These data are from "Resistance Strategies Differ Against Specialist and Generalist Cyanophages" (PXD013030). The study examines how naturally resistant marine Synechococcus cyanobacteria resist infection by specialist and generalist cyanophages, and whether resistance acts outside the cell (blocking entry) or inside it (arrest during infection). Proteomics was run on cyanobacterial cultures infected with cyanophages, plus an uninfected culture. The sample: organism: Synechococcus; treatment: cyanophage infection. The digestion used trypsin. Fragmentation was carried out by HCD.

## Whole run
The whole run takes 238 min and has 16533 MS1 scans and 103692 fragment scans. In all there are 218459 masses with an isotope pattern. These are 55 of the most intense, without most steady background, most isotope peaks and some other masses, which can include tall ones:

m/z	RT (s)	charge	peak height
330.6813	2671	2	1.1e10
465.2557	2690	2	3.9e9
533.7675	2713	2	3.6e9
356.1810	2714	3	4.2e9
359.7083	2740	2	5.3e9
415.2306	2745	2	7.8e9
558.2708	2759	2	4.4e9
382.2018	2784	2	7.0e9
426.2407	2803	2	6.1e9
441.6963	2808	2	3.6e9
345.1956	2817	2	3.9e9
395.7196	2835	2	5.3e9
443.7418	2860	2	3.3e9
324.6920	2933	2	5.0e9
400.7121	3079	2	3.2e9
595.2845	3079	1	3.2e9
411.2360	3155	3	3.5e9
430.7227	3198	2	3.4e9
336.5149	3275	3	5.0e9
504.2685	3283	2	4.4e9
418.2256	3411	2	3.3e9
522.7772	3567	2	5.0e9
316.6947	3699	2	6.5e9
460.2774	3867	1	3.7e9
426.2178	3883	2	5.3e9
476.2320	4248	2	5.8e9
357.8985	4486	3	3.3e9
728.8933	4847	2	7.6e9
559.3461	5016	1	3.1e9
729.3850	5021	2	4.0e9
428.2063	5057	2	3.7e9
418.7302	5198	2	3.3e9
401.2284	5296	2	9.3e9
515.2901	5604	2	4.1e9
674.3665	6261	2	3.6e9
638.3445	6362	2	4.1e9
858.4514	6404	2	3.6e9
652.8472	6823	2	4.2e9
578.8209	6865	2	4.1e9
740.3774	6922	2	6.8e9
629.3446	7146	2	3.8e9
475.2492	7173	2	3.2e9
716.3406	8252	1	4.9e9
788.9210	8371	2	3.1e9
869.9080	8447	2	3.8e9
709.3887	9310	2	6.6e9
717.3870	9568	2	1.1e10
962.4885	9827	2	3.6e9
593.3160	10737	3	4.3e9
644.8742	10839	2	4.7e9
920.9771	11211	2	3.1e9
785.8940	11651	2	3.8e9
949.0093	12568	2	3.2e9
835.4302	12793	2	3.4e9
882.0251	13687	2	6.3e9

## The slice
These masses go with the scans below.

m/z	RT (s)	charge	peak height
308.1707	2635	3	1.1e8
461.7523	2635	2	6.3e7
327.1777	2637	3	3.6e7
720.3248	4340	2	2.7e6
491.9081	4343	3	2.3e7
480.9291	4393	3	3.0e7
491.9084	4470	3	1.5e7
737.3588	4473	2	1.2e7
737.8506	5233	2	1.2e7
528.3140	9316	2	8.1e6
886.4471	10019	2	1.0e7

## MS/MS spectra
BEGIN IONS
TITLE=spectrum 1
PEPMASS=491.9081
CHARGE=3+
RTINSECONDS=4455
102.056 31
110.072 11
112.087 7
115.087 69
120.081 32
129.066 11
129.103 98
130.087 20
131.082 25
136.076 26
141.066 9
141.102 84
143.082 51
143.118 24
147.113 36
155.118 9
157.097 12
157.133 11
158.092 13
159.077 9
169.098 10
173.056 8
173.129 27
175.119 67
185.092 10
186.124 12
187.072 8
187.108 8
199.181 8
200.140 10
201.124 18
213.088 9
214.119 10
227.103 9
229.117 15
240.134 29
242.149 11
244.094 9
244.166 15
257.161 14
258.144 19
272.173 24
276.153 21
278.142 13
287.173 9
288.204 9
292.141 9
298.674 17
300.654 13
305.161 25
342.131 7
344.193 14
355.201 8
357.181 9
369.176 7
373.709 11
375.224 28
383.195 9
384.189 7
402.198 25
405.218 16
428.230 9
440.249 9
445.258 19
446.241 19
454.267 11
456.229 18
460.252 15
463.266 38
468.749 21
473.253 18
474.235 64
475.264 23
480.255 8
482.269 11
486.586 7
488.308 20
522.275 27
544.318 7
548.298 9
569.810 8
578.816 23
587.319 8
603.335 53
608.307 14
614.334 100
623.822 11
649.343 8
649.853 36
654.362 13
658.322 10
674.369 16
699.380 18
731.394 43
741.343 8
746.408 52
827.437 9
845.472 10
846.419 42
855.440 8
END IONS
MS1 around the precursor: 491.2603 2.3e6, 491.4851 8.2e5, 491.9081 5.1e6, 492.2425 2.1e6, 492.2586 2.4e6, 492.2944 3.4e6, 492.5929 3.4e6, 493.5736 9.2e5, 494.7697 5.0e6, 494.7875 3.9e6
Best candidate: [Carbamidomethyl]-TKDPEDGADLVEK
Chance of being right: 85%
Also possible: -
Assigned peaks: Imm-E at 102.06; y1-H2O at 129.10; y1-NH3 at 130.09; a1 at 131.08; y1 at 147.11; b1 at 159.08; y2-H2O at 258.14; y2 at 276.15; b2 at 287.17; y3 at 375.22; b3-H2O at 384.19; b3 at 402.20; y4 at 488.31; y5 at 603.34; y12 2+ at 658.32; y6 at 674.37; y7 at 731.39; y8 at 846.42

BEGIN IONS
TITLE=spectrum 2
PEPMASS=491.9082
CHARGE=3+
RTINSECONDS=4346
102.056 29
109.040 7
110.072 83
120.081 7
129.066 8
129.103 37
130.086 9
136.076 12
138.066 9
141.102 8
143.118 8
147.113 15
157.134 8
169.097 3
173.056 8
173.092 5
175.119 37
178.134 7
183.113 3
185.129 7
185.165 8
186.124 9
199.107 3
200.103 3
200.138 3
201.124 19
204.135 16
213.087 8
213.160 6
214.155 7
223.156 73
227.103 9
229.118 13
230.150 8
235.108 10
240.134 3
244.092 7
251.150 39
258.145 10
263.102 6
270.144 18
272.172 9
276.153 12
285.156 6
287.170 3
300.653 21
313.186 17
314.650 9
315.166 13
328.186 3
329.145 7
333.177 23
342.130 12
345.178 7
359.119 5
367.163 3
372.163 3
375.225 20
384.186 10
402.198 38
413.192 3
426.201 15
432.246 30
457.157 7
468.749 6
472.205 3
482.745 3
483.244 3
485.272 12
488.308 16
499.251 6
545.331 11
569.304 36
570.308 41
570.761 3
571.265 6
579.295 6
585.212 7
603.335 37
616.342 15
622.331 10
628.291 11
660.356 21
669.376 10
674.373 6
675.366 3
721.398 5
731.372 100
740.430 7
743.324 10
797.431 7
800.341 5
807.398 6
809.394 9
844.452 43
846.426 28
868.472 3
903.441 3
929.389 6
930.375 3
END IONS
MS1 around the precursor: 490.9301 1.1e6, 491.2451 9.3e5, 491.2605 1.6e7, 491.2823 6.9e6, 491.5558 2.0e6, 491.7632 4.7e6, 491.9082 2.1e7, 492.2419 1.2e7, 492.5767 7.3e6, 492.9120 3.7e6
Best candidate: TK[Carbamidomethyl]DPEDGADLVEK
Chance of being right: 45%
Also possible: TKD[Carbamidomethyl]PEDGADLVEK - 15%; [Carbamidomethyl]-TKDPEDGADLVEK - 10%
Too few site-determining ions to place the modification firmly.
Assigned peaks (best match): Imm-E at 102.06; y1-H2O at 129.10; y1-NH3 at 130.09; y1 at 147.11; y2-H2O at 258.15; b2-NH3 at 270.14; y2 at 276.15; b2 at 287.17; b5 2+ at 314.65; b6 2+ at 372.16; y3 at 375.23; b3-H2O at 384.19; b3 at 402.20; y4 at 488.31; b4 at 499.25; y5 at 603.34; b5 at 628.29; y6 at 674.37; b6 at 743.32; b7 at 800.34; y8 at 846.43

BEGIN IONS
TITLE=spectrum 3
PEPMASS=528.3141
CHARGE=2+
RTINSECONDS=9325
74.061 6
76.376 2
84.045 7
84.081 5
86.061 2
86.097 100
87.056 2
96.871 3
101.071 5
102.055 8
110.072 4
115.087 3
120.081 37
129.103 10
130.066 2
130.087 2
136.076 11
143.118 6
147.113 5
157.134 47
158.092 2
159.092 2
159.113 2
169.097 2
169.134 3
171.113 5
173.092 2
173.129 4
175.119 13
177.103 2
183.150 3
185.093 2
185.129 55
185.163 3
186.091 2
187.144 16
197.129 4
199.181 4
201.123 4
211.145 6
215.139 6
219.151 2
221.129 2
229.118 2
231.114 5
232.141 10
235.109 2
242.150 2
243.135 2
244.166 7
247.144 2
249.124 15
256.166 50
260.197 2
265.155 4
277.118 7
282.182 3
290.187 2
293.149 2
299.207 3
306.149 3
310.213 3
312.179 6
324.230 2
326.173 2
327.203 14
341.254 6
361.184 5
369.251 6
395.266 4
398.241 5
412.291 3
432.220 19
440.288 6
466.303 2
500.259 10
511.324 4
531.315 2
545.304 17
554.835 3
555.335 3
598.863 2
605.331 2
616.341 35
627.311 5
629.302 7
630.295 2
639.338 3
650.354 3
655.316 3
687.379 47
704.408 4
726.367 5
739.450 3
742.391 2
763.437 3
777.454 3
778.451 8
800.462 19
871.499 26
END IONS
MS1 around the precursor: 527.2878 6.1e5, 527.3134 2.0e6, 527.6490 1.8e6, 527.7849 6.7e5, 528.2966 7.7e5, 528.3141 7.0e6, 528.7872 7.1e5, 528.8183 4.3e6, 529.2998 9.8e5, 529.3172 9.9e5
Best candidate: ALALAALAEGR
Chance of being right: 99%
Also possible: -
Assigned peaks: Imm-E-H2O at 84.05; Imm-L/I at 86.10; Imm-E at 102.06; a2 at 157.13; y1-NH3 at 158.09; y1 at 175.12; b2 at 185.13; y2 at 232.14; b3 at 256.17; int(ALAA) at 327.20; a4 at 341.25; y3 at 361.18; b4 at 369.25; a5 at 412.29; y4 at 432.22; b5 at 440.29; b6 at 511.32; y5 at 545.30; y6 at 616.34; y7 at 687.38; y8 at 800.46; y9 at 871.50

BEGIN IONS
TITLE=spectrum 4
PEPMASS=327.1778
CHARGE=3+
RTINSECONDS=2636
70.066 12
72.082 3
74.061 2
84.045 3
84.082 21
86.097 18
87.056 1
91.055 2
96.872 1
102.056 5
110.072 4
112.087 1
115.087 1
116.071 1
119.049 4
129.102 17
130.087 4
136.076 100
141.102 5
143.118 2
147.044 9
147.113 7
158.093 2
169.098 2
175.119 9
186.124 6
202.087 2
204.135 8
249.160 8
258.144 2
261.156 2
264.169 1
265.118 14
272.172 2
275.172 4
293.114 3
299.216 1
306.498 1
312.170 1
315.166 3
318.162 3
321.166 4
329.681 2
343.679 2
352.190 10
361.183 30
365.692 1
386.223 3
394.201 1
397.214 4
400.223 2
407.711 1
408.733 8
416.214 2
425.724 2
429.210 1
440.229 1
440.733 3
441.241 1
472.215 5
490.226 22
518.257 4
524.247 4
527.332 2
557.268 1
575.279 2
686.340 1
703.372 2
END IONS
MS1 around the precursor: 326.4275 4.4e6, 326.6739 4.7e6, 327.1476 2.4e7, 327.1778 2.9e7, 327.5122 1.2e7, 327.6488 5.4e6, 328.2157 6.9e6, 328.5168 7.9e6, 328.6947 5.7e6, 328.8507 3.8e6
Best candidate: YIK[Carbamidomethyl]NEAGK
Chance of being right: 40%
Also possible: YIKNE[Carbamidomethyl]AGK - 35%
Too few site-determining ions to place the modification firmly.
Assigned peaks (best match): y1 2+ at 74.06; Imm-E-H2O at 84.05; Imm-K-NH3 at 84.08; Imm-L/I at 86.10; Imm-N at 87.06; Imm-E at 102.06; y1-H2O at 129.10; y1-NH3 at 130.09; Imm-Y at 136.08; y1 at 147.11; y2-H2O at 186.12; y2 at 204.14; a2 at 249.16; y3-NH3 at 258.14; y3 at 275.17; y6-NH3 2+ at 343.68; y6 2+ at 352.19; y7-NH3 2+ at 400.22; y7 2+ at 408.73; int(K[Carbamidomethyl]NE) at 429.21; y5 at 518.26; y6 at 703.37

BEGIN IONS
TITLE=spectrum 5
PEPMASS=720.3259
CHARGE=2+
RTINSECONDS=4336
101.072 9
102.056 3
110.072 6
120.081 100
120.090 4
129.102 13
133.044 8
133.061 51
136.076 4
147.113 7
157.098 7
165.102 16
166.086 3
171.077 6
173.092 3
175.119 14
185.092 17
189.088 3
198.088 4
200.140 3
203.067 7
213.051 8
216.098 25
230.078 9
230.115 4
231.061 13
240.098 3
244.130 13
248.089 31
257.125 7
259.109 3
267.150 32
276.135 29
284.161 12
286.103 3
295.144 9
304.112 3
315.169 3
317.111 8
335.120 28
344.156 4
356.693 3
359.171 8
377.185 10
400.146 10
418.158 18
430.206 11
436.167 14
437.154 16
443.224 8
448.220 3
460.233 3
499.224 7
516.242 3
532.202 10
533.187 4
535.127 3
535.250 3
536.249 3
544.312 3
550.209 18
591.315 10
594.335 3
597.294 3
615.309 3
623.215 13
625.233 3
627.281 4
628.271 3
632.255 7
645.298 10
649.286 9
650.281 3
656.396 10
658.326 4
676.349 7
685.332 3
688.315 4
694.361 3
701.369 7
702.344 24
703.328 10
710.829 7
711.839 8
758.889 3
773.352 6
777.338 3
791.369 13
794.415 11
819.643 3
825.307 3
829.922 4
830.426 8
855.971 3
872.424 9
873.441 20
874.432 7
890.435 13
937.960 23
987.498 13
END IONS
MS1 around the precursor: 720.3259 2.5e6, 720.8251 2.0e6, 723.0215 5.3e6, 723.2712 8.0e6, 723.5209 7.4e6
Best candidate: FQTASQQVNTSDN
Chance of being right: 99%
Also possible: -
Assigned peaks: Imm-Q at 101.07; Imm-F at 120.08; y1 at 133.06; int(TS-H2O) at 171.08; int(TA) at 173.09; int(TS) at 189.09; int(SQ-H2O) at 198.09; int(SD) at 203.07; int(SQ) at 216.10; y2-H2O at 230.08; int(QT) at 230.12; y2-NH3 at 231.06; y2 at 248.09; int(QQ) at 257.13; b2-NH3 at 259.11; b2 at 276.14; int(TSD-H2O) at 286.10; int(TSD) at 304.11; int(VNT) at 315.17; y3-H2O at 317.11; y3 at 335.12; int(SQQ) at 344.16; b3-H2O at 359.17; b3 at 377.19; y4-H2O at 418.16; b4-H2O at 430.21; y4 at 436.17; int(SQQV) at 443.22; b4 at 448.22; y5-H2O at 532.20; y5-NH3 at 533.19; b5 at 535.25; y5 at 550.21; y6-NH3 at 632.26; b6-H2O at 645.30; y6 at 649.29; b7-H2O at 773.35; y7 at 777.34; b7 at 791.37; b8-H2O at 872.42; b8 at 890.44

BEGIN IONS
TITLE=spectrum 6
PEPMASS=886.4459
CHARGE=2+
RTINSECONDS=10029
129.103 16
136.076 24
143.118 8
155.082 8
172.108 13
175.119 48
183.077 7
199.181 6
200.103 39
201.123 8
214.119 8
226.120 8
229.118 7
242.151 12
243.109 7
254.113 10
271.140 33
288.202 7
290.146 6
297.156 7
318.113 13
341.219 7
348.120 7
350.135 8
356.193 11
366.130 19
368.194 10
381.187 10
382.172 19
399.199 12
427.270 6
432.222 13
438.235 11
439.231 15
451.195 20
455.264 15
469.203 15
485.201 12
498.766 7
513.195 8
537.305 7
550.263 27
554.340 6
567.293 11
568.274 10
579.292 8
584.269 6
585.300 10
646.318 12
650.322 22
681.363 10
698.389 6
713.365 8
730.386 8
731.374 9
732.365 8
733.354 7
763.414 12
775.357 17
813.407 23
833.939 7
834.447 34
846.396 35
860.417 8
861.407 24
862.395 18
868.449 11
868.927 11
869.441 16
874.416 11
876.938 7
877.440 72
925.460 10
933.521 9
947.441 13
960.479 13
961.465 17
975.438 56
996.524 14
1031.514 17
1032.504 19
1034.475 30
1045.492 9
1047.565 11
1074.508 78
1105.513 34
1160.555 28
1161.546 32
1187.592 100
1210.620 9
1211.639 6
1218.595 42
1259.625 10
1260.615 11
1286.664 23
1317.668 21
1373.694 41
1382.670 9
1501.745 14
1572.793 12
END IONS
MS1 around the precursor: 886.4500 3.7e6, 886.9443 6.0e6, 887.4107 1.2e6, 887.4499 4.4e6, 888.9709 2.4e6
Best candidate: QAAQSVIVEAEQEVDR
Chance of being right: 99%
Also possible: -
Assigned peaks: a2 at 172.11; y1 at 175.12; b2-NH3 at 183.08; b2 at 200.10; int(VE-CO) at 201.12; int(VE) at 229.12; b3-NH3 at 254.11; b3 at 271.14; y2 at 290.15; b4-H2O at 381.19; b4-NH3 at 382.17; b4 at 399.20; b5-NH3 at 469.20; b6-H2O at 567.29; b6-NH3 at 568.27; b6 at 585.30; y5 at 646.32; b7-NH3 at 681.36; b7 at 698.39; y6 at 775.36; y15-H2O 2+ at 813.41; y7 at 846.40; prec-H2O 2+ at 877.44; y8 at 975.44; y9 at 1074.51; y10 at 1187.59; y11 at 1286.66; y12 at 1373.69; y13 at 1501.75; y14 at 1572.79

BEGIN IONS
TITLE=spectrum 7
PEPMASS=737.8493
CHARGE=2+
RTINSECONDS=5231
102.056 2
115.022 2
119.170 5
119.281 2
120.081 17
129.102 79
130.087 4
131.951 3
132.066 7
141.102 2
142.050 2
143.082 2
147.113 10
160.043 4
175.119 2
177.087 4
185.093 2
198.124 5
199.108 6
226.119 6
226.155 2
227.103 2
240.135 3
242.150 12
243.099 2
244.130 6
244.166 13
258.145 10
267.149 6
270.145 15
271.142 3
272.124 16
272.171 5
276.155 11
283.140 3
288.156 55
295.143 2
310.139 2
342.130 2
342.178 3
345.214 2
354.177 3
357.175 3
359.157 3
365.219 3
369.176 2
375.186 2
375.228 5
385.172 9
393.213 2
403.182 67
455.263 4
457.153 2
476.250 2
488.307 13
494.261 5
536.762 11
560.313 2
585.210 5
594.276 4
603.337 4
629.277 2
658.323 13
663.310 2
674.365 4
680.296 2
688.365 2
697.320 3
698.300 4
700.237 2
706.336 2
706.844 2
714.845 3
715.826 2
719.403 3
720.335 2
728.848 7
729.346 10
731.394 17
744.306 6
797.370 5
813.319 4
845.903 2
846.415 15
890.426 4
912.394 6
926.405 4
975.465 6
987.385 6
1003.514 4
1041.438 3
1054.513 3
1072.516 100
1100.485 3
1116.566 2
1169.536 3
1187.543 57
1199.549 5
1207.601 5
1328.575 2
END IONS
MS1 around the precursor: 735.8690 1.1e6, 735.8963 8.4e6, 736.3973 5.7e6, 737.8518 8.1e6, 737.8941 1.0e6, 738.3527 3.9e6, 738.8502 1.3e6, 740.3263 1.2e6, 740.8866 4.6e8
Relative to scan 1, the neutral mass is about 0.98 Da heavier. The peaks in common include scan 1's y1, y2, y3, y4, y5, y7 and y8. Moved by the same mass: scan 1's b2 to 288.16, b3 to 403.18.
Best candidate: TK[Carboxymethyl]DPEDGADLVEK
Chance of being right: 55%
Also possible: -
Assigned peaks: Imm-E at 102.06; y1-H2O at 129.10; y1-NH3 at 130.09; y1 at 147.11; int(PE-CO) at 199.11; int(PE) at 227.10; y2-H2O at 258.15; b2-H2O at 270.15; y2 at 276.16; b2 at 288.16; int(DPE) at 342.13; int(GADL) at 357.18; a3 at 375.19; y3 at 375.23; b3-H2O at 385.17; b3 at 403.18; y4 at 488.31; y10 2+ at 536.76; y11 2+ at 594.28; y5 at 603.34; b5 at 629.28; prec-H2O 2+ at 728.85; prec-H2O 2+ 13C at 729.35; y7 at 731.39; b6 at 744.31; y8 at 846.42; y9 at 975.47; b9 at 987.39; y10-H2O at 1054.51; y10 at 1072.52; b10 at 1100.49; y11-H2O at 1169.54; y11 at 1187.54; b11 at 1199.55; b12 at 1328.58

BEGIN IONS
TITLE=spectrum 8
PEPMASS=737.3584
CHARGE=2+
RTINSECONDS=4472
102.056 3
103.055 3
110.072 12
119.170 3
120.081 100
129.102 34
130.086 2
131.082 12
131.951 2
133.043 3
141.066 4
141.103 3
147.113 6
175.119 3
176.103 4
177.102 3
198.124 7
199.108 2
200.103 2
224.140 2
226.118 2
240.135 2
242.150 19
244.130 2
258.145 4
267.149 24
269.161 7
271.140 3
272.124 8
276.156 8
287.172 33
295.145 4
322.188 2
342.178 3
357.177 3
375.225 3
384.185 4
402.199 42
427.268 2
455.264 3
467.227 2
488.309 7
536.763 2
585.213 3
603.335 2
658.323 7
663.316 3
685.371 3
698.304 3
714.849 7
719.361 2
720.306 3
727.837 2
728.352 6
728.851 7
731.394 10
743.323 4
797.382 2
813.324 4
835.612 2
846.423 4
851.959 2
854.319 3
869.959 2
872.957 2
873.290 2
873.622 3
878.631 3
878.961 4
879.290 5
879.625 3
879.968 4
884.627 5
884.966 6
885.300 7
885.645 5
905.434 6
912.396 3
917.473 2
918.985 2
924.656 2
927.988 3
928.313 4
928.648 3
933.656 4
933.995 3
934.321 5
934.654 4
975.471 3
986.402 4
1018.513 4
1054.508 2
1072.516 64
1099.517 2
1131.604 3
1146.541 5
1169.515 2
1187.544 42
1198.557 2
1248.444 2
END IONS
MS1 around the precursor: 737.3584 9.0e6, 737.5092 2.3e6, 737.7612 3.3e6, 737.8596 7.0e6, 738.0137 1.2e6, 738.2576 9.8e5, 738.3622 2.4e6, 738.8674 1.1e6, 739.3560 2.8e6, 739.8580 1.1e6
The same neutral mass as scan 1, in a different charge state and at about the same time. The peaks in common include scan 1's y1, y2, y3, y4, y5, y7, y8 and y12 2+.
Best candidate: [Carbamidomethyl]-TKDPEDGADLVEK
Chance of being right: 70%
Also possible: TK[Carbamidomethyl]DPEDGADLVEK - 5%
Too few site-determining ions to place the modification firmly.
Assigned peaks (best match): Imm-E at 102.06; y1-H2O at 129.10; y1-NH3 at 130.09; a1 at 131.08; y1 at 147.11; int(KD) at 244.13; y2-H2O at 258.15; b2-H2O at 269.16; y2 at 276.16; b2 at 287.17; int(GADL) at 357.18; y3 at 375.23; b3-H2O at 384.19; b3 at 402.20; y4 at 488.31; y10 2+ at 536.76; int(PEDGAD) at 585.21; y5 at 603.34; y12 2+ at 658.32; prec-H2O 2+ at 728.35; prec-NH3 2+ at 728.85; y7 at 731.39; b6 at 743.32; y8 at 846.42; y9 at 975.47; b9 at 986.40; y10-H2O at 1054.51; y10 at 1072.52; y11 at 1187.54; b11 at 1198.56

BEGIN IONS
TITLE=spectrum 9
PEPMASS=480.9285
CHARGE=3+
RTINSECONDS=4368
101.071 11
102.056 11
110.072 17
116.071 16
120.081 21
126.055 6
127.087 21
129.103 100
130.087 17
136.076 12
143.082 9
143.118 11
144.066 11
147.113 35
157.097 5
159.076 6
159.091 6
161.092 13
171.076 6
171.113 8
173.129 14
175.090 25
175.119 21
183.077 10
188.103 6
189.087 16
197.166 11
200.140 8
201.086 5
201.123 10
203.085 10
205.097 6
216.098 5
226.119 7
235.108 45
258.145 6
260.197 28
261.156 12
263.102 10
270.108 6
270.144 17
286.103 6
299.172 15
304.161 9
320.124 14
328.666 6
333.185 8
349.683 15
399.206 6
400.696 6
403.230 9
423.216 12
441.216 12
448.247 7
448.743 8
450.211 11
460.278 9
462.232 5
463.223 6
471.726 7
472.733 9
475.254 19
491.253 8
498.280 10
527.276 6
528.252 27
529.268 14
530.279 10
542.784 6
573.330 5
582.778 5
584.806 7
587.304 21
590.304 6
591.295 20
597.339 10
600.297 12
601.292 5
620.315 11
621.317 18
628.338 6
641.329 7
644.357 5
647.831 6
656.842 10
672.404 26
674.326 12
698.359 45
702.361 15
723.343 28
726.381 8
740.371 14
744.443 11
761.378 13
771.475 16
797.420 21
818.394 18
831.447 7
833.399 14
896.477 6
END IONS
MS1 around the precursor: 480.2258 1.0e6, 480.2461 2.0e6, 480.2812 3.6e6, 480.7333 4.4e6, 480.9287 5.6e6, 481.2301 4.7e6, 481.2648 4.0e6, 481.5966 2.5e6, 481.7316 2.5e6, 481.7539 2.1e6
Best candidate: IGQRRMGPPGGSAR via the M+1 peak
Chance of being right: 55%
Also possible: -
Assigned peaks: Imm-Q at 101.07; a2 at 143.12; b2 at 171.11; y1 at 175.12; b3 at 299.17; y3 at 333.19; y8 2+ at 349.68; b8 2+ at 448.74; y8 at 698.36

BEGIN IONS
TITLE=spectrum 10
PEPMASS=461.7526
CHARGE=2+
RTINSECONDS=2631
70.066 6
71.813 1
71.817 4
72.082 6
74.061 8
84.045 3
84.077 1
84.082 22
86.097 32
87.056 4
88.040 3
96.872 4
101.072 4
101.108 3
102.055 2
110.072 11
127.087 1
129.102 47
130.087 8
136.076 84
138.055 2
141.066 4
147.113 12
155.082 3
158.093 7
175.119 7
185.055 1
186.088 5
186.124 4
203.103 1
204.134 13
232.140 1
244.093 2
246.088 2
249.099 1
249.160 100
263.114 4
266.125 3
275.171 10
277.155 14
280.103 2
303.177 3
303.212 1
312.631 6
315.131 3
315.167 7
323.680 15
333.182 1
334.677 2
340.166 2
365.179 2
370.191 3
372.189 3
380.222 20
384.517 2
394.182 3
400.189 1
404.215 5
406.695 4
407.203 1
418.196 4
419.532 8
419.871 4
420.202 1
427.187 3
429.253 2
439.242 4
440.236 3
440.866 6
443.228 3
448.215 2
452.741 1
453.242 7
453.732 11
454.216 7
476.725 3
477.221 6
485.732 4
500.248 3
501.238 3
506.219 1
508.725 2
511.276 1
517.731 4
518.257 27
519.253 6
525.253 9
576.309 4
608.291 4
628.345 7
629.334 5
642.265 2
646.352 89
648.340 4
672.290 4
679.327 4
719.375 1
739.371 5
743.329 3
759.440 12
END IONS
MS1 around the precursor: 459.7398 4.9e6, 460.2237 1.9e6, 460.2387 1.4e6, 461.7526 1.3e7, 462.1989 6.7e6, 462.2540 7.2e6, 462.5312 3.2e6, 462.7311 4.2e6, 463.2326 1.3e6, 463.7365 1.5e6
Best candidate: YIKNEAGK
Chance of being right: 99%
Also possible: -
Assigned peaks: Imm-E-H2O at 84.05; Imm-K-NH3 at 84.08; Imm-L/I at 86.10; Imm-N at 87.06; Imm-K at 101.11; Imm-E at 102.06; y1-H2O at 129.10; y1-NH3 at 130.09; Imm-Y at 136.08; y1 at 147.11; y2-H2O at 186.12; y2 at 204.13; int(NE) at 244.09; a2 at 249.16; y3 at 275.17; b2 at 277.16; int(NEA) at 315.13; y6-NH3 2+ at 315.17; y6 2+ at 323.68; int(KNE) at 372.19; y7 2+ at 380.22; y4 at 404.22; int(KNEA) at 443.23; prec-NH3 2+ at 453.24; y5-H2O at 500.25; y5 at 518.26; y6-H2O at 628.35; y6 at 646.35; b5 at 648.34; b6 at 719.38; y7 at 759.44

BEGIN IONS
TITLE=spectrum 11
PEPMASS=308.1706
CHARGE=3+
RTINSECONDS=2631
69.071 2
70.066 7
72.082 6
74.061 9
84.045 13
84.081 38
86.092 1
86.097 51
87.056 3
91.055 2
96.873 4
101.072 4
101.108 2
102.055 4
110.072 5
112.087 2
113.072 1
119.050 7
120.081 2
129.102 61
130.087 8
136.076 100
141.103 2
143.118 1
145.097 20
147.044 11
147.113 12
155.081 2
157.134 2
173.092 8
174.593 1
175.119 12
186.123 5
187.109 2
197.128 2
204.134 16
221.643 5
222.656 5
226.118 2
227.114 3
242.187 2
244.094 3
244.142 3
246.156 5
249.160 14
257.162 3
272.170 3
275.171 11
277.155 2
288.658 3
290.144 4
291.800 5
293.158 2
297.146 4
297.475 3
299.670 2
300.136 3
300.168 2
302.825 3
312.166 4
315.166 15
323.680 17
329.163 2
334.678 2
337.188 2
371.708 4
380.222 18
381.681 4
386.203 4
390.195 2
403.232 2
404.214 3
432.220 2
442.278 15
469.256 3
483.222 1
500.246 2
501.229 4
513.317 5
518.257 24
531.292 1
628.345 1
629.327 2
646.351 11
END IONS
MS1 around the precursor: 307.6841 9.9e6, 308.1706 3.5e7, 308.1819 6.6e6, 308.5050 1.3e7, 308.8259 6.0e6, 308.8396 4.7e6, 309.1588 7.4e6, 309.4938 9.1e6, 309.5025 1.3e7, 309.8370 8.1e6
Same neutral mass as scan 10, in a different charge state and at about the same time. The peaks in common include that scan's y1, y2, y3, y4, y5, y6, y6 2+ and y7 2+.
Best candidate: YIKNEAGK
Chance of being right: 99%
Also possible: -
Assigned peaks: y1 2+ at 74.06; Imm-E-H2O at 84.05; Imm-K-NH3 at 84.08; Imm-L/I at 86.10; Imm-N at 87.06; Imm-K at 101.11; Imm-E at 102.06; y1-H2O at 129.10; y1-NH3 at 130.09; Imm-Y at 136.08; y1 at 147.11; y2-H2O at 186.12; y2-NH3 at 187.11; y2 at 204.13; int(IK) at 242.19; int(NE) at 244.09; a2 at 249.16; y3-H2O at 257.16; y3 at 275.17; b2 at 277.16; y6-NH3 2+ at 315.17; y6 2+ at 323.68; y7-NH3 2+ at 371.71; y7 2+ at 380.22; y4-H2O at 386.20; y4 at 404.21; y5-H2O at 500.25; y5-NH3 at 501.23; y5 at 518.26; y6-H2O at 628.35; y6-NH3 at 629.33; y6 at 646.35

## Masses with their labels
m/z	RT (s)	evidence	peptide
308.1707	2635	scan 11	YIKNEAGK
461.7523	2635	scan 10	YIKNEAGK
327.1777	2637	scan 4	YIK[Carbamidomethyl]NEAGK (only a guess)
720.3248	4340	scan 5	FQTASQQVNTSDN
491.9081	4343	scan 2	TK[Carbamidomethyl]DPEDGADLVEK (only a guess)
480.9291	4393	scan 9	IGQRRMGPPGGSAR via the M+1 peak (uncertain)
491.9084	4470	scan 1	[Carbamidomethyl]-TKDPEDGADLVEK
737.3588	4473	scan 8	[Carbamidomethyl]-TKDPEDGADLVEK (uncertain)
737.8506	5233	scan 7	TK[Carboxymethyl]DPEDGADLVEK (uncertain)
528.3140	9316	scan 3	ALALAALAEGR
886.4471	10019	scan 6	QAAQSVIVEAEQEVDR